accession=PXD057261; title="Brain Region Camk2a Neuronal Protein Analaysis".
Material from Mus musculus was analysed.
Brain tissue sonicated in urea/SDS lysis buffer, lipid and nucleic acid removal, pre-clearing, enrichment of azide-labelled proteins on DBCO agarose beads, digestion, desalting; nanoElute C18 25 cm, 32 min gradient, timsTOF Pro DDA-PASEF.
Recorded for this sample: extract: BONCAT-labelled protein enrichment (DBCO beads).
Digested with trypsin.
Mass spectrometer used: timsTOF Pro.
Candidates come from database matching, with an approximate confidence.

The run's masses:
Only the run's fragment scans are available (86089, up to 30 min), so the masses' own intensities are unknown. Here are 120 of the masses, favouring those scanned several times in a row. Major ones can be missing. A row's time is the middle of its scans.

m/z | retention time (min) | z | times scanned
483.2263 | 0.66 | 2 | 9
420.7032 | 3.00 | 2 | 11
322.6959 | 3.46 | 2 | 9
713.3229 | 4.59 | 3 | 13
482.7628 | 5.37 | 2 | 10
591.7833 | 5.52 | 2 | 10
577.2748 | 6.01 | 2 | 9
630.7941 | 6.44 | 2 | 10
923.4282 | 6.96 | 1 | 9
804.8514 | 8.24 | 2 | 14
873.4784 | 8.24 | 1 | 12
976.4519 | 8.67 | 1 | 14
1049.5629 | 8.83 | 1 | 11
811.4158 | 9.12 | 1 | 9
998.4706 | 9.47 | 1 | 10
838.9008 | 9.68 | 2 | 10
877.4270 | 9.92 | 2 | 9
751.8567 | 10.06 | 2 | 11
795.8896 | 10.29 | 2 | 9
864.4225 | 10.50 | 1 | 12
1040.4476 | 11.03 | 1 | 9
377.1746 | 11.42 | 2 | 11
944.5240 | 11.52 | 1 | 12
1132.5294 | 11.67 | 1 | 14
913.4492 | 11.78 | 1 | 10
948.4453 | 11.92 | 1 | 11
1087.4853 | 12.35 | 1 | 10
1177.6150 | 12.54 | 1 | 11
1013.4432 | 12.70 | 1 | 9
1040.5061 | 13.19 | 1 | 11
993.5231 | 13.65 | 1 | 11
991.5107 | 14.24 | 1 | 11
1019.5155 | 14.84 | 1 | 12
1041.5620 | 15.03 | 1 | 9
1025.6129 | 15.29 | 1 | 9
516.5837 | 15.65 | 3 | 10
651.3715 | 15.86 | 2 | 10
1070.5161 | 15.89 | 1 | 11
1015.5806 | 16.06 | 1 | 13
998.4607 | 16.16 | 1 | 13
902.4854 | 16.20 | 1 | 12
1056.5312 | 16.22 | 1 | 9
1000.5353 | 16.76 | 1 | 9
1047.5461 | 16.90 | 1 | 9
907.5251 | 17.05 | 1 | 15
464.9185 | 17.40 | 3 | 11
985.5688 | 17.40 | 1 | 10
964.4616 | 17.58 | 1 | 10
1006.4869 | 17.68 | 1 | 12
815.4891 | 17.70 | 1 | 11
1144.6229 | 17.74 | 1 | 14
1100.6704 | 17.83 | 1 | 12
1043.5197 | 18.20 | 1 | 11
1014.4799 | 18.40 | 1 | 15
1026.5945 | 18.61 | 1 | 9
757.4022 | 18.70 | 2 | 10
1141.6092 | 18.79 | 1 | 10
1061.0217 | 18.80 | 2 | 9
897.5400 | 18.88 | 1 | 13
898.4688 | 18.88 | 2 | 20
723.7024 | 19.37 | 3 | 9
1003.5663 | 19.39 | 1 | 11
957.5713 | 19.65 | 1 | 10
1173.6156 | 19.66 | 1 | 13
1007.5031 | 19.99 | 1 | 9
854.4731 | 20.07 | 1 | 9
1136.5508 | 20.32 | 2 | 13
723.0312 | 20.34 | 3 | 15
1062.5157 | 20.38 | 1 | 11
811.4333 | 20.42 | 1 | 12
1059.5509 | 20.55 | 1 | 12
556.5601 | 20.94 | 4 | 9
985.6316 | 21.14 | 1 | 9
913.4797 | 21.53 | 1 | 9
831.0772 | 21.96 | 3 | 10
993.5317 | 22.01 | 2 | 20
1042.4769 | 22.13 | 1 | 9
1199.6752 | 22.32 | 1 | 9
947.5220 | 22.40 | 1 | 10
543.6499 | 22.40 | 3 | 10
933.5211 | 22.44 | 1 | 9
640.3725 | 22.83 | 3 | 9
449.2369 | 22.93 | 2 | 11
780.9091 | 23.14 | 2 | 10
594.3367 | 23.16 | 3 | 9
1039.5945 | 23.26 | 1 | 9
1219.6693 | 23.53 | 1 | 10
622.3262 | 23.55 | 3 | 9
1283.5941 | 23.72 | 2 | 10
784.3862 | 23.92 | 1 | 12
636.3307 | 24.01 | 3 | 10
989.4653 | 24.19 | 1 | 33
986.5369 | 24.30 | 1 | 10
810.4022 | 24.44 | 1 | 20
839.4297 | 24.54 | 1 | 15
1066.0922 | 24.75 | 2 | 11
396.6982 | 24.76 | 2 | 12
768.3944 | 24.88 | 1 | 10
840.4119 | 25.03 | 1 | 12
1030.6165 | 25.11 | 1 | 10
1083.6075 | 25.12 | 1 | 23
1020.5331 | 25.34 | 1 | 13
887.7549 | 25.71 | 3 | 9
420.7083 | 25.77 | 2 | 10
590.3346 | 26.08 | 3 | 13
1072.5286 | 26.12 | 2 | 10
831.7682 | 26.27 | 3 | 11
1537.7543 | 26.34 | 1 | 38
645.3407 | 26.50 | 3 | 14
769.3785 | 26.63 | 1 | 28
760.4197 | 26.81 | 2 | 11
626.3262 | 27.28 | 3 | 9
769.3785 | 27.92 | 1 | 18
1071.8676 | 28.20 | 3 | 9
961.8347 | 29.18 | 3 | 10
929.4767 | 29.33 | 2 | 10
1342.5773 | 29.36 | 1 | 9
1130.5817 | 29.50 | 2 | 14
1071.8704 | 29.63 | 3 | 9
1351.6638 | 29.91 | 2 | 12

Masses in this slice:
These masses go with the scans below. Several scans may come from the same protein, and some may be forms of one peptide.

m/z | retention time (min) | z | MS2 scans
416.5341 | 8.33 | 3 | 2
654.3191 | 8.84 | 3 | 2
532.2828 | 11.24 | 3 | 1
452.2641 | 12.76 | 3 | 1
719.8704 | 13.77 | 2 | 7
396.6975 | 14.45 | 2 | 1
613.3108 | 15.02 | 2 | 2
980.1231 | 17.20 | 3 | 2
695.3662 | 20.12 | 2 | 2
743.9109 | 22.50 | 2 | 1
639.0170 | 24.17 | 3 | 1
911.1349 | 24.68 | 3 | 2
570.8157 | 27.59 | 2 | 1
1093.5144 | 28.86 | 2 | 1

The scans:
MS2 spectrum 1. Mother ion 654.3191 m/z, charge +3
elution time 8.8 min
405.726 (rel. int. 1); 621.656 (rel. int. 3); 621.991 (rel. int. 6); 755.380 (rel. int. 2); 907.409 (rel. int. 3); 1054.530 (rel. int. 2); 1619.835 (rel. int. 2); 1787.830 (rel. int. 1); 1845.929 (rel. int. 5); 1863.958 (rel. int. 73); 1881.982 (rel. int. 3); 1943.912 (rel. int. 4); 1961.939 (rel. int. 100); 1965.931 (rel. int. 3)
Labelled peaks: none made
Top candidate: unidentified

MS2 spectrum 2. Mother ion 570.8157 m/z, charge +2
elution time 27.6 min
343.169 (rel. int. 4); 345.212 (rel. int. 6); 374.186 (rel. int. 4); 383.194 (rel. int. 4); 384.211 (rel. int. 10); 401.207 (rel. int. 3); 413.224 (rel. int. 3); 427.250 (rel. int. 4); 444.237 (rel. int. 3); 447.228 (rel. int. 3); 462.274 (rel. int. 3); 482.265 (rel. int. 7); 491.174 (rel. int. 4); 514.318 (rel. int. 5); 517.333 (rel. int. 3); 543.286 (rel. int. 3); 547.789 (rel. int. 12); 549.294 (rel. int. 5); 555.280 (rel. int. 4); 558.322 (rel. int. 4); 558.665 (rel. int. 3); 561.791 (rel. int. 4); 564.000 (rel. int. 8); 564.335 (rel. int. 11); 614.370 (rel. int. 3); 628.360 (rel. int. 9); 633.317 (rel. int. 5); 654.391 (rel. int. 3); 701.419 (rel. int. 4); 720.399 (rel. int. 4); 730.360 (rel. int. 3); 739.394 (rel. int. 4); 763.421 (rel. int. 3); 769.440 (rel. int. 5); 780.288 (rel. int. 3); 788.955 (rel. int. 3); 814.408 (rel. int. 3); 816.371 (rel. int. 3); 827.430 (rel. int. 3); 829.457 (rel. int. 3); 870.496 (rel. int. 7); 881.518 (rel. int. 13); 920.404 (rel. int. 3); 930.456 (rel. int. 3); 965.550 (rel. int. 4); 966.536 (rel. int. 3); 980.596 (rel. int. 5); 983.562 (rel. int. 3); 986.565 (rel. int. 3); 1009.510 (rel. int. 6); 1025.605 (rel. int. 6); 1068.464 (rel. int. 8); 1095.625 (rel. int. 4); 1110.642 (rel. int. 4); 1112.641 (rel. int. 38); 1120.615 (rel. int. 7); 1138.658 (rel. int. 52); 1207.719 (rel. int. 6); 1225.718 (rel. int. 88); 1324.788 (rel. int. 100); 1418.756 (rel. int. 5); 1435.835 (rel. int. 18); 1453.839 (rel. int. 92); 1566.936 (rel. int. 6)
Labelled peaks: none made
Top candidate: unidentified

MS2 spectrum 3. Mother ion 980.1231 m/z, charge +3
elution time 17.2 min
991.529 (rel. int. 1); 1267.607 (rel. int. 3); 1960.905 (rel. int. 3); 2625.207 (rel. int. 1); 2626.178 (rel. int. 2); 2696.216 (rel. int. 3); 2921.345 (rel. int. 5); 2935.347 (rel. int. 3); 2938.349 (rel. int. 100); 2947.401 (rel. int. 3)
Labelled peaks: 1267.607: y11 | 2625.207: y23 | 2696.216: y24 | 2938.349: prec
Top candidate: LEAPDADELPRSDFDPGQDTYQHPPK, 0.60

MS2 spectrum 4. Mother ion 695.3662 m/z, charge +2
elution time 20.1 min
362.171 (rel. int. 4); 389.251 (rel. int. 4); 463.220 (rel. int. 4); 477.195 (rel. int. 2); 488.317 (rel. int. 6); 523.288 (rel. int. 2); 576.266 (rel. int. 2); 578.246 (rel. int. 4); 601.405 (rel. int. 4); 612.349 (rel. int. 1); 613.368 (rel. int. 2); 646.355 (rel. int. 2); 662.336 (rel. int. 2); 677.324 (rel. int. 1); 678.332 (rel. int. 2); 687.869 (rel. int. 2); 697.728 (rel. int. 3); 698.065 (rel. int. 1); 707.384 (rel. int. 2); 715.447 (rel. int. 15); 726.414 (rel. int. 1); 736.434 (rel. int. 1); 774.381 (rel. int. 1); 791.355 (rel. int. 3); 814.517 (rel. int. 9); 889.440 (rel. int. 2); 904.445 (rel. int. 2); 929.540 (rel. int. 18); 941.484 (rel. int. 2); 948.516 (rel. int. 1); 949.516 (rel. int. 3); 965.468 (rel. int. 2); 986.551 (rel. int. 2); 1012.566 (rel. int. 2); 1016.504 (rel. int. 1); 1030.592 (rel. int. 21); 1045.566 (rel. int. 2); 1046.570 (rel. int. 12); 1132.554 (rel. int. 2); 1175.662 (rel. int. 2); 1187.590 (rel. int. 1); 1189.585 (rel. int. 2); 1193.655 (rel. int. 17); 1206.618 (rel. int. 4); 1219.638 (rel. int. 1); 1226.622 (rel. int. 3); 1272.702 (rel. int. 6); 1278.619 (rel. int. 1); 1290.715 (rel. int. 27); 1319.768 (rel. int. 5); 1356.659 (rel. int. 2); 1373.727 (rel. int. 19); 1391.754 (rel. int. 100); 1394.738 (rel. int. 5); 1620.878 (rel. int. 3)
Labelled peaks: 389.251: y3 | 523.288: y9^2+ | 736.434: y6 | 948.516: y8 | 1045.566: y9 | 1187.590: y10-H2O
Top candidate: LAC[Carbamidomethyl]PPDYALTLR, 0.90

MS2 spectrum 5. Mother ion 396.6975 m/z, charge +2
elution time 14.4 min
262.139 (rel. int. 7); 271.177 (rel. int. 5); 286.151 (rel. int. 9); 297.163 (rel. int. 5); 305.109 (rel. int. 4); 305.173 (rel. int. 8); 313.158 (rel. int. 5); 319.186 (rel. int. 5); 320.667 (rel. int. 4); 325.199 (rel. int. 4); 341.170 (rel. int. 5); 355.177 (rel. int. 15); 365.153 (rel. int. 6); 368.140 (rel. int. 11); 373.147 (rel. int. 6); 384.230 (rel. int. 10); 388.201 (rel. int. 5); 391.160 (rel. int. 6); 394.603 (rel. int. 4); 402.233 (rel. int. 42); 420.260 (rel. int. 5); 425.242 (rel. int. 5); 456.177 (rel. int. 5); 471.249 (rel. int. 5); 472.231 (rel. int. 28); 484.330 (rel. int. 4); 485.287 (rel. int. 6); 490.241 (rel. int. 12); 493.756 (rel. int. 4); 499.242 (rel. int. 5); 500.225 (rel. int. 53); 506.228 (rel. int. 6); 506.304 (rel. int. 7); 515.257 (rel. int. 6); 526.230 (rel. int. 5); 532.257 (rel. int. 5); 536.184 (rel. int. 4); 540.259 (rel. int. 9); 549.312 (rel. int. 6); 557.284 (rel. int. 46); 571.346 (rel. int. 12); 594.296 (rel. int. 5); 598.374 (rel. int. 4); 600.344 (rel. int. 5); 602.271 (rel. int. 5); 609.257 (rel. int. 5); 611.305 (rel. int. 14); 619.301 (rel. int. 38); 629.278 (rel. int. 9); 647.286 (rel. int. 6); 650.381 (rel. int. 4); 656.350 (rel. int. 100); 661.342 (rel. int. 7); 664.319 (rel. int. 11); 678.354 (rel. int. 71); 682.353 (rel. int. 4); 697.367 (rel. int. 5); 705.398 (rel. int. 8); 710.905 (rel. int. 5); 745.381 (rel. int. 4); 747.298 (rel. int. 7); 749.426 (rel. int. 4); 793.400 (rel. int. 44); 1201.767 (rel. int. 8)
Labelled peaks: 373.147: b3-H2O | 384.230: y4-H2O | 391.160: b3 | 402.233: y4 | 549.312: y5 | 664.319: y6
Top candidate: QDFPGTK, 0.90

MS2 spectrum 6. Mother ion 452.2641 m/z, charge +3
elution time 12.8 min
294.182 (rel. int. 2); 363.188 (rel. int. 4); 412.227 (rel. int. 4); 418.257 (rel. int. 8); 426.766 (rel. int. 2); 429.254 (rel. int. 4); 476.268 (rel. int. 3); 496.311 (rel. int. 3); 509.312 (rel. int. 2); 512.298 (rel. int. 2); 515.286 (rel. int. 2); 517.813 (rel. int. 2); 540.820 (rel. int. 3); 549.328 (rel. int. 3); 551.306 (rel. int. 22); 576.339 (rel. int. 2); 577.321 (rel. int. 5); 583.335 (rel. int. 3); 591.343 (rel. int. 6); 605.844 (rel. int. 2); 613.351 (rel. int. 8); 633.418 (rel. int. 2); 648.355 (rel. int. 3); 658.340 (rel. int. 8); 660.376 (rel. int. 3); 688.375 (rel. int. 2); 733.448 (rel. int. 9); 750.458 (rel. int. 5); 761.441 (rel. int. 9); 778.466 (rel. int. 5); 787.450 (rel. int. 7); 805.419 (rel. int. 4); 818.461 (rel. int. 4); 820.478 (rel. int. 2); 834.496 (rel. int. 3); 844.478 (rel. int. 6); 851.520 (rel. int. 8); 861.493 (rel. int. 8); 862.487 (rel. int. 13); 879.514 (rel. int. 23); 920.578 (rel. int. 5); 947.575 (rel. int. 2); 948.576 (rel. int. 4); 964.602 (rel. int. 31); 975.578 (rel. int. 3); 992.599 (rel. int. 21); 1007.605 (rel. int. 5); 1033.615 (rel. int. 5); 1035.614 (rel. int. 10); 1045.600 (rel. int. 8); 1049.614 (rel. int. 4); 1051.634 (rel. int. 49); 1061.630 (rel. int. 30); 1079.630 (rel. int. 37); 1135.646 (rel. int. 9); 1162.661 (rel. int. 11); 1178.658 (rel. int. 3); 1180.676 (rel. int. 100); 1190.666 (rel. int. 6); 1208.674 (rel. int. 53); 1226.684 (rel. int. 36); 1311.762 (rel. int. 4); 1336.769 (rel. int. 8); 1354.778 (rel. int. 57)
Labelled peaks: 363.188: y3 | 412.227: b3 | 476.268: y4 | 551.306: b4-NH3 | 577.321: y5 | 648.355: b5-NH3 | 761.441: b6-NH3 | 778.466: b6 | 787.450: y7 | 851.520: a7 | 861.493: b7-H2O | 862.487: b7-NH3 | 879.514: b7 | 964.602: a8 | 975.578: b8-NH3 | 992.599: b8 | 1051.634: a9 | 1061.630: b9-H2O | 1079.630: b9 | 1180.676: a10 | 1190.666: b10-H2O | 1208.674: b10 | 1354.778: prec
Top candidate: [Formyl]-RLNRPLTLSEK, 0.60

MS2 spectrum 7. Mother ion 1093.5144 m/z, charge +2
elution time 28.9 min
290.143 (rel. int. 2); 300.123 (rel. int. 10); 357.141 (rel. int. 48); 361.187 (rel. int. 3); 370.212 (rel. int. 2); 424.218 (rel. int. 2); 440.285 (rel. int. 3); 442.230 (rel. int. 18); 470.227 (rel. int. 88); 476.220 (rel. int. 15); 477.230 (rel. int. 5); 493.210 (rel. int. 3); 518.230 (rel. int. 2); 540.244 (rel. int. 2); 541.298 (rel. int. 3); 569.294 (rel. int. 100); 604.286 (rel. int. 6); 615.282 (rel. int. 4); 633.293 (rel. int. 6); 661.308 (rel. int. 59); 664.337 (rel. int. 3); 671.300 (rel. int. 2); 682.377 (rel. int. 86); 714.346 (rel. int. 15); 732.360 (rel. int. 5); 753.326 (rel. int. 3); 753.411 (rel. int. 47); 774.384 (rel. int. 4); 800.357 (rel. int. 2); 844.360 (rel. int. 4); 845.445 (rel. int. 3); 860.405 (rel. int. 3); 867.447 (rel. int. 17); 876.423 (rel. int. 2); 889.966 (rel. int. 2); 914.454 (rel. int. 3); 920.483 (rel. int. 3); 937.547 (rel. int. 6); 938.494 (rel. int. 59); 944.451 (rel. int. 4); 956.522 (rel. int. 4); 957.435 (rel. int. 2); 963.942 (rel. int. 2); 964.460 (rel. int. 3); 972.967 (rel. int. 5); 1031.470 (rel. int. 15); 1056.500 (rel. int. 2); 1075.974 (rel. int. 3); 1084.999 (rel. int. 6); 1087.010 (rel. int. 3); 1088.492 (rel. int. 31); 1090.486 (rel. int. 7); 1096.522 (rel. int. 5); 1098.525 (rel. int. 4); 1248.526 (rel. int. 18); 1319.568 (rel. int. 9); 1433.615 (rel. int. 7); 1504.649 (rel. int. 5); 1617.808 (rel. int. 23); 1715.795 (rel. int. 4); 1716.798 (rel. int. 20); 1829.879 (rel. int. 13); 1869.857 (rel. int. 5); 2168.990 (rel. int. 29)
Labelled peaks: 290.143: y2 | 300.123: b3 | 357.141: b4 | 442.230: a5 | 470.227: b5 | 476.220: y3 | 541.298: a6 | 569.294: b6 | 604.286: y4 | 661.308: y5 | 682.377: b7 | 753.411: b8 | 774.384: y6 | 800.357: y14-H2O^2+ | 867.447: b9 | 920.483: b10-H2O | 938.494: b10 | 963.942: y18-NH3^2+ | 1031.470: y8 | 1084.999: prec-NH3^2+ | 1088.492: y9 | 1098.525: b11 | 1248.526: y10 | 1319.568: y11 | 1433.615: y12 | 1504.649: y13 | 1716.798: y15 | 1829.879: y16 | 1869.857: y17-NH3
Top candidate: [Formyl]-DVGGIVLANAC[Carbamidomethyl]GPC[Carbamidomethyl]IGQWDR, 0.90

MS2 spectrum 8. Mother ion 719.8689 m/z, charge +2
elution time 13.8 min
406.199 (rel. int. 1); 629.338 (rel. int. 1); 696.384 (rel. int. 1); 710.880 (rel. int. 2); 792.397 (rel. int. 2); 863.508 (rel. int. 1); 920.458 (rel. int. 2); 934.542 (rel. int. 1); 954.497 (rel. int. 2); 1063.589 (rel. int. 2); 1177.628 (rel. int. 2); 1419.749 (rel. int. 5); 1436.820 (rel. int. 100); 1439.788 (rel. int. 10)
Labelled peaks: 406.199: b3 | 629.338: y5 | 792.397: y6 | 920.458: y7
Top candidate: EYLLQYNDPKR, 0.90
Further peaks fit a co-eluting peptide: APRPTIINAENLK, charge 2, m/z 718.91; its peaks: 863.508: b8 | 934.542: b9 | 1063.589: b10 | 1177.628: b11

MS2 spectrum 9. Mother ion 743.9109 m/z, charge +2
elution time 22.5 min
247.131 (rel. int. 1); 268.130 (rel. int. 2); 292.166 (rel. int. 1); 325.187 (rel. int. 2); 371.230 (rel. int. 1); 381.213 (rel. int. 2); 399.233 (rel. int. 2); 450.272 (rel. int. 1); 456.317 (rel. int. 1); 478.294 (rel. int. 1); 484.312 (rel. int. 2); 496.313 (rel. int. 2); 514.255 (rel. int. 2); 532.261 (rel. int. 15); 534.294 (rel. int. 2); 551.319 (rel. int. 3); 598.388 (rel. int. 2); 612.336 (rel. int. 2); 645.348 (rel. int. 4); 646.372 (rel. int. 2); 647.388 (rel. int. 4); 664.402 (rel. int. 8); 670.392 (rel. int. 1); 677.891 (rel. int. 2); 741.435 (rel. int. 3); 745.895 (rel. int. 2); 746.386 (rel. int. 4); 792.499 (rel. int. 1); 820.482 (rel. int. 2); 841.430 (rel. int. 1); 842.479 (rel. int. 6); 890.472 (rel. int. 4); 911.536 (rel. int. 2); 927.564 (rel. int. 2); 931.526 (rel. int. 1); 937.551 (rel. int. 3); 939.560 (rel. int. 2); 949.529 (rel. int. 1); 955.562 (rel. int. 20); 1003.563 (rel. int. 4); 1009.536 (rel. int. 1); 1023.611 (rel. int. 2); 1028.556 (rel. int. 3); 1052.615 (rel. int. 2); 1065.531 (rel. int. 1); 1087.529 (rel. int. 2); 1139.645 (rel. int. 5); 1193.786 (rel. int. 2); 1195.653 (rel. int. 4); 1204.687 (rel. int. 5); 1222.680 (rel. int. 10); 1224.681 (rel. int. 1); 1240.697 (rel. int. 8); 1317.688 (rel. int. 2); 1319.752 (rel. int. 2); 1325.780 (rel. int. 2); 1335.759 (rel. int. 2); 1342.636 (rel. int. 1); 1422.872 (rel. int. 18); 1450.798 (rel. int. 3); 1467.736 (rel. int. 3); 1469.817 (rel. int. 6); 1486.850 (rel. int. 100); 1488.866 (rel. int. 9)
Labelled peaks: 247.131: y2 | 292.166: b2 | 450.272: internal-PAPLA | 496.313: internal-PLATL | 514.255: y5-H2O | 532.261: y5 | 551.319: internal-PAPLAT | 612.336: b12-NH3^2+ | 645.348: y6 | 670.392: b6 | 741.435: b7 | 746.386: y7 | 842.479: b8 | 927.564: a9 | 937.551: b9-H2O | 955.562: b9 | 1052.615: b10 | 1139.645: b11 | 1195.653: y12 | 1222.680: b12-H2O | 1240.697: b12 | 1335.759: b13-H2O
Top candidate: YKPAPLATLPSTLD, 0.99

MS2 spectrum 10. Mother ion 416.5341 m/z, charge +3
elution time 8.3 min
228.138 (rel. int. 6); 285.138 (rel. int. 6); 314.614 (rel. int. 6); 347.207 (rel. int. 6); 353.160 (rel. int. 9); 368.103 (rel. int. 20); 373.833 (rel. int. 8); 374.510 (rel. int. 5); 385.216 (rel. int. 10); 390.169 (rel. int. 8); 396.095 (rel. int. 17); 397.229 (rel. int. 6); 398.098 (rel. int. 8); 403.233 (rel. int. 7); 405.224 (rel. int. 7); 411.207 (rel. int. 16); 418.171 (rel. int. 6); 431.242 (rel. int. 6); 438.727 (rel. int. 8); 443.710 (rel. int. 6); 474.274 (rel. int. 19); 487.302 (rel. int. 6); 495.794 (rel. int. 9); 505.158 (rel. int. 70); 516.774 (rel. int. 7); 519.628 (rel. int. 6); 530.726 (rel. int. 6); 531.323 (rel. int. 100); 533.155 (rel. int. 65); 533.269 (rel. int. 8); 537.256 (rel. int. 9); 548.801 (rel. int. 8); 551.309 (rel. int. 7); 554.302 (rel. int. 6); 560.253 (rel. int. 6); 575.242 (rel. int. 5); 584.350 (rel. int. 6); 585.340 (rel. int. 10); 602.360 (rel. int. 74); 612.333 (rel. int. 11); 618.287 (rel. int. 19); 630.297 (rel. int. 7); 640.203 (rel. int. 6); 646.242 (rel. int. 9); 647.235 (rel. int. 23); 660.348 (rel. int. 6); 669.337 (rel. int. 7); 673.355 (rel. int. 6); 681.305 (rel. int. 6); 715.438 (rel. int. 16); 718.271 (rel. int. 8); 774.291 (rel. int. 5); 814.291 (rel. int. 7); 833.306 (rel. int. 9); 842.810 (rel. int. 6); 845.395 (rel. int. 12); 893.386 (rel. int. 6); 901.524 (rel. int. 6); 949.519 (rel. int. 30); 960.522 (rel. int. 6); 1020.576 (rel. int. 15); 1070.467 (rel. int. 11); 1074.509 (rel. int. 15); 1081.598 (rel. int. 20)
Labelled peaks: 314.614: b5-H2O^2+ | 368.103: a3 | 385.216: internal-DLR | 396.095: b3 | 505.158: a4 | 531.323: y4 | 533.155: b4 | 584.350: y5-H2O | 585.340: y5-NH3 | 602.360: y5 | 646.242: b5 | 715.438: y6 | 814.291: b7-H2O
Top candidate: C[Pyro-carbamidomethyl]DHHIADLRK, 0.40

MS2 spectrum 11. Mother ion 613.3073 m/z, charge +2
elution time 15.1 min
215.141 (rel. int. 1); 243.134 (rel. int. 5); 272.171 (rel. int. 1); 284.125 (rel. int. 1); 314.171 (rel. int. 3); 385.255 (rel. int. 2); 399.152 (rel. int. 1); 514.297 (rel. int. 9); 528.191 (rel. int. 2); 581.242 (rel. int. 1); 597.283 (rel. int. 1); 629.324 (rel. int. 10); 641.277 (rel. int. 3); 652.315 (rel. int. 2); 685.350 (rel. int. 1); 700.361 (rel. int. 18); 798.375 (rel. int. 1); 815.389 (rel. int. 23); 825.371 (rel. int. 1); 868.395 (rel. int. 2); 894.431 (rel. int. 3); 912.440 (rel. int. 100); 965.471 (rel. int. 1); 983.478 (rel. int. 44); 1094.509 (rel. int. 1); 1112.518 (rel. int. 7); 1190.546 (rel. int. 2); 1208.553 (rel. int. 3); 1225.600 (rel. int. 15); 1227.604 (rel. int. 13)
Labelled peaks: 215.141: a2 | 243.134: b2 | 272.171: y2 | 284.125: internal-APD | 314.171: b3 | 385.255: y3 | 399.152: internal-PDAD | 514.297: y4 | 528.191: internal-PDADE | 597.283: b6 | 629.324: y5 | 641.277: internal-PDADEL | 700.361: y6 | 815.389: y7 | 894.431: y8-H2O | 912.440: y8 | 965.471: y9-H2O | 983.478: y9 | 1094.509: y10-H2O | 1112.518: y10 | 1225.600: prec
Top candidate: LEAPDADELPR, 0.99

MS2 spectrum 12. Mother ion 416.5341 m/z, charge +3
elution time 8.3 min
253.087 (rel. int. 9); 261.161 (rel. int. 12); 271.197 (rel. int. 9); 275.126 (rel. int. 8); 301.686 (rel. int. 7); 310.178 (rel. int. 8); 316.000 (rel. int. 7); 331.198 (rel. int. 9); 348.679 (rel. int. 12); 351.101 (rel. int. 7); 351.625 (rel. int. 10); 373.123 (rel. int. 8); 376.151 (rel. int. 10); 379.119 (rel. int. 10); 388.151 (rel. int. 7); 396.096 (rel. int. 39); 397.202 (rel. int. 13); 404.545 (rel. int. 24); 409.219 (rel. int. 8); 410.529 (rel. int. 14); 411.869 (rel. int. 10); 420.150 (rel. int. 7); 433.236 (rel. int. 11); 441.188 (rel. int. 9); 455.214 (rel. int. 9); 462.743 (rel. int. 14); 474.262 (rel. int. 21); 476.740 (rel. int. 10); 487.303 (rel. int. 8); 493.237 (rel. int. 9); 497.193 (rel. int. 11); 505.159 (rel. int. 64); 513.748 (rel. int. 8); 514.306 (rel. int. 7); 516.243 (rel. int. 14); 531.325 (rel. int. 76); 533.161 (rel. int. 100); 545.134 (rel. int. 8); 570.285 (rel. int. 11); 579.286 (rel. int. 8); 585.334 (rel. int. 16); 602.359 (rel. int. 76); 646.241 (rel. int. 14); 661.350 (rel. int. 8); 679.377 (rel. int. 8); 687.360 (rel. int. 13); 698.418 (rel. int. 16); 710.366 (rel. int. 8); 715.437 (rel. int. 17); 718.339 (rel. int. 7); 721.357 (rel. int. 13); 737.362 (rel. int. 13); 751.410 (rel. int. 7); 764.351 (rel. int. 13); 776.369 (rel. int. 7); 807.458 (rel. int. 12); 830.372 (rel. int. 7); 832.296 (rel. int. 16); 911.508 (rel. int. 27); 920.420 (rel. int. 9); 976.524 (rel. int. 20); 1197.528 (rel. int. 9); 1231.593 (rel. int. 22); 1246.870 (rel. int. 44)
Labelled peaks: 301.686: y5^2+ | 396.096: b3 | 410.529: prec-H2O^3+ | 505.159: a4 | 514.306: y4-NH3 | 531.325: y4 | 533.161: b4 | 585.334: y5-NH3 | 602.359: y5 | 646.241: b5 | 698.418: y6-NH3 | 715.437: y6 | 832.296: b7
Top candidate: C[Pyro-carbamidomethyl]DHHIADLRK, 0.60

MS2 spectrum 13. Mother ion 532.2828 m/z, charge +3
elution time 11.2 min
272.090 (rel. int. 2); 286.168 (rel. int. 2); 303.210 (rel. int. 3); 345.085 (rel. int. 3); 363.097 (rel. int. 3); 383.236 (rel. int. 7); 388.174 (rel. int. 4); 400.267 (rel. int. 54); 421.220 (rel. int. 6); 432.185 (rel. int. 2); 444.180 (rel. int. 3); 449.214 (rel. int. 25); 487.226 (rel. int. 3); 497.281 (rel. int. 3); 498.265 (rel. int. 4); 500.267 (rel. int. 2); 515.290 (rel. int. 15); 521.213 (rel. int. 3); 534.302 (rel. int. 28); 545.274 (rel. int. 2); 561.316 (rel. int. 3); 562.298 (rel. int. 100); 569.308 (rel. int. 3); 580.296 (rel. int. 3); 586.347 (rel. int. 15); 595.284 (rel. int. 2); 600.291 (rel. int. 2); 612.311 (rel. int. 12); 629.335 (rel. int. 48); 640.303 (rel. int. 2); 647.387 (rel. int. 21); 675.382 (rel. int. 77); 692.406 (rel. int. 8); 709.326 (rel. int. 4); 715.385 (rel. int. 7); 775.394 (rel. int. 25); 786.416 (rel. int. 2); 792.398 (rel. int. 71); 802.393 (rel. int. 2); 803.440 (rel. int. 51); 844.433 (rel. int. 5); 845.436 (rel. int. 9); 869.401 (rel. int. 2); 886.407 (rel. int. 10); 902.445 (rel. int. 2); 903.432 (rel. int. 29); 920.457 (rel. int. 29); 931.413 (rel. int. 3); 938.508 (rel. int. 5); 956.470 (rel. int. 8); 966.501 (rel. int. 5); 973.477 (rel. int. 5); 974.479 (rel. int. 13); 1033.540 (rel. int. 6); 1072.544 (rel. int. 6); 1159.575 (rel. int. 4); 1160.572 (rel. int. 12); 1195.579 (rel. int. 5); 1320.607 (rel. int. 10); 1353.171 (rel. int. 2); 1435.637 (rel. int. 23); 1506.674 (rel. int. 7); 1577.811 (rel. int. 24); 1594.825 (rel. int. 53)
Compared with scan 8, this peptide measures about 156.10 Da heavier. The peaks in common include that scan's y5, y6 and y7. Moved by the same mass: scan 8's b3 to 562.298 (b4 here).
Labelled peaks: 303.210: y2 | 383.236: y3-NH3 | 400.267: y3 | 421.220: a3 | 432.185: b3-NH3 | 449.214: b3 | 497.281: y4-H2O | 498.265: y4-NH3 | 515.290: y4 | 534.302: a4 | 545.274: b4-NH3 | 562.298: b4 | 612.311: y5-NH3 | 629.335: y5 | 647.387: a5 | 675.382: b5 | 786.416: b6-NH3 | 792.398: y6 | 803.440: b6 | 902.445: y7-H2O | 903.432: y7-NH3 | 920.457: y7 | 938.508: a7 | 966.501: b7 | 1033.540: y8 | 1195.579: b9 | 1594.825: prec
Top candidate: REYLLQYNDPKR, 0.99
Further peaks fit a co-eluting peptide: SADC[Carbamidomethyl]SVEEEPWKR, charge 3, m/z 531.57; its peaks: 586.347: y4 | 715.385: y5 | 844.433: y6 | 973.477: y7 | 1072.544: y8 | 1159.575: y9

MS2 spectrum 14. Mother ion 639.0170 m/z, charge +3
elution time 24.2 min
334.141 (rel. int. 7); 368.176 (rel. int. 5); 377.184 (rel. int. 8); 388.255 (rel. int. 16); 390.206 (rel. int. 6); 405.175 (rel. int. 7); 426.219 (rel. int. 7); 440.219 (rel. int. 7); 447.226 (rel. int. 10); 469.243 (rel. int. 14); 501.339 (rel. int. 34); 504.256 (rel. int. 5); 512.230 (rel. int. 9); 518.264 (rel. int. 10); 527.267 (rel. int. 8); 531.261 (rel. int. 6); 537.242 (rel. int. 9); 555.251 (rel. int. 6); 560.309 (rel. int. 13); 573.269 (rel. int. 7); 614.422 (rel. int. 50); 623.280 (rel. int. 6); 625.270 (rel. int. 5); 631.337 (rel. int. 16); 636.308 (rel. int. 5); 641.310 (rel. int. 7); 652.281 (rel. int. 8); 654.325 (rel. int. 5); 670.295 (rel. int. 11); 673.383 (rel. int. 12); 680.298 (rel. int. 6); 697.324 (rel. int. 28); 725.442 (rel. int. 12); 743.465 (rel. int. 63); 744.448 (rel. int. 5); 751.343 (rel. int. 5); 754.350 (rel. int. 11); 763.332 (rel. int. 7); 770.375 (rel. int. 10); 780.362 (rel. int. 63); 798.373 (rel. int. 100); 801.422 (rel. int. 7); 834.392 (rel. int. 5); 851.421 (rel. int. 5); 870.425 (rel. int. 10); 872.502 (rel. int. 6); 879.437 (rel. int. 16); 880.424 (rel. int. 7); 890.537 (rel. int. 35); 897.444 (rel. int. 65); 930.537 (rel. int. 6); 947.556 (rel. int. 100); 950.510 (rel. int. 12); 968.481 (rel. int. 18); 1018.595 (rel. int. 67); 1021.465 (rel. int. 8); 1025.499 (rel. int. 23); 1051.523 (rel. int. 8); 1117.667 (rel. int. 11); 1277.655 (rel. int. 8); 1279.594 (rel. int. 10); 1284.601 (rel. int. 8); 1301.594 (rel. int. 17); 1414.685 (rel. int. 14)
Labelled peaks: 334.141: internal-GFE | 388.255: y3 | 405.175: internal-AGFE | 440.219: b9-H2O^2+ | 447.226: internal-GFEL | 469.243: b4 | 501.339: y4 | 504.256: b11-H2O^2+ | 555.251: internal-PQGNGT | 614.422: y5 | 623.280: b6-NH3 | 680.298: b7-NH3 | 697.324: b7 | 743.465: y6 | 770.375: a8 | 780.362: b8-H2O | 798.373: b8 | 879.437: b9-H2O | 880.424: b9-NH3 | 890.537: y7 | 897.444: b9 | 930.537: y8-NH3 | 947.556: y8 | 968.481: b10 | 1018.595: y9 | 1025.499: b11 | 1117.667: y10 | 1284.601: b13-NH3 | 1301.594: b13 | 1414.685: b14
Top candidate: KDPQGNGTVAGFELLLQK, 0.99

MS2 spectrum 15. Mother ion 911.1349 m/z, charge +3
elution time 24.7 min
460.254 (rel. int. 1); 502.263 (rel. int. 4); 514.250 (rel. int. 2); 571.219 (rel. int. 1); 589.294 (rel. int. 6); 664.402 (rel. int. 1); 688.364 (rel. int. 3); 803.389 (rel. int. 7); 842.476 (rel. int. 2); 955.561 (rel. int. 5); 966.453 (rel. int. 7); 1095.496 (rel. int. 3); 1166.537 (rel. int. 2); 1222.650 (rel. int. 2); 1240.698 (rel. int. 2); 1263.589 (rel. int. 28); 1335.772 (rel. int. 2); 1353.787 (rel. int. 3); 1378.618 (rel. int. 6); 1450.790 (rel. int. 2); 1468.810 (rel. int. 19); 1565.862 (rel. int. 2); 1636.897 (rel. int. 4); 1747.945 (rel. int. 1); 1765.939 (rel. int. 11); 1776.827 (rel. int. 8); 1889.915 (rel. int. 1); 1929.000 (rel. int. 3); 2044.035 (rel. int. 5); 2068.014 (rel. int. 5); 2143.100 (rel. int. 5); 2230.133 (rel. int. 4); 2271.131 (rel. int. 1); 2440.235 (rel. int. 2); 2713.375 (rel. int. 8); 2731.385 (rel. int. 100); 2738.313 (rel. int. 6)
Relative to scan 9, this peptide measures about 1244.58 Da heavier. Shared peaks include that scan's b8, b9 and b12. Shifted by that mass: that scan's y5 to 1776.827 (y16 here), y6 to 1889.915 (y17 here), y12 to 2440.235 (y23 here).
Labelled peaks: 460.254: b4 | 502.263: y4 | 514.250: internal-PSTLD | 589.294: y5 | 688.364: y6 | 803.389: y7 | 842.476: b8 | 955.561: b9 | 966.453: y8 | 1095.496: y9 | 1166.537: y10 | 1240.698: b12 | 1263.589: y11 | 1335.772: b13-H2O | 1353.787: b13 | 1378.618: y12 | 1450.790: b14-H2O | 1468.810: b14 | 1565.862: b15 | 1636.897: b16 | 1747.945: b17-H2O | 1765.939: b17 | 1776.827: y16 | 1889.915: y17 | 1929.000: b18 | 2044.035: b19 | 2143.100: b20 | 2230.133: b21 | 2440.235: y23 | 2731.385: prec
Top candidate: YKPAPLATLPSTLDPAEYDVSPETR, 0.99

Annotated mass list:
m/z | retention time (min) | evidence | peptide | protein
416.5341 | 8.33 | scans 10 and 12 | C[Pyro-carbamidomethyl]DHHIADLRK (uncertain) | Gas7, if the peptide is right
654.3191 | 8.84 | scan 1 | unknown | -
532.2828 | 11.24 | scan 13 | REYLLQYNDPKR | Ndufb4
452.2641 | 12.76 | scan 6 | [Formyl]-RLNRPLTLSEK (uncertain) | Aco2, if the peptide is right
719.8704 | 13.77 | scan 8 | EYLLQYNDPKR | Ndufb4
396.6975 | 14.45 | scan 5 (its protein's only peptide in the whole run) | QDFPGTK | Tut7 (rests on one peptide)
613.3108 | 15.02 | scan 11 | LEAPDADELPR | Aco2
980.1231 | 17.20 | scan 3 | LEAPDADELPRSDFDPGQDTYQHPPK (uncertain) | Aco2, if the peptide is right
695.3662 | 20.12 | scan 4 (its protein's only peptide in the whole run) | LAC[Carbamidomethyl]PPDYALTLR | Nlgn4l (rests on one peptide)
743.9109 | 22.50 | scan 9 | YKPAPLATLPSTLD | Ndufb4
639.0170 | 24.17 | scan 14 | KDPQGNGTVAGFELLLQK | Gas7
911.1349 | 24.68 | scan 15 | YKPAPLATLPSTLDPAEYDVSPETR | Ndufb4
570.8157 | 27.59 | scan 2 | unknown | -
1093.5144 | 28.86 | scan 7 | [Formyl]-DVGGIVLANAC[Carbamidomethyl]GPC[Carbamidomethyl]IGQWDR | Aco2

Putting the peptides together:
- Scans 7 and 11: 2 peptides of Aconitate hydratase, mitochondrial (Aco2, Q99KI0). These scans cover residues 438-457 and 524-534 of its 780 residues. Scans 3 and 6 may belong here too.
- Scans 8, 9, 13 and 15: 4 peptides of NADH dehydrogenase [ubiquinone] 1 beta subcomplex subunit 4 (Ndufb4, Q9CQC7). These scans cover residues 6-30 and 45-56 of its 129 residues.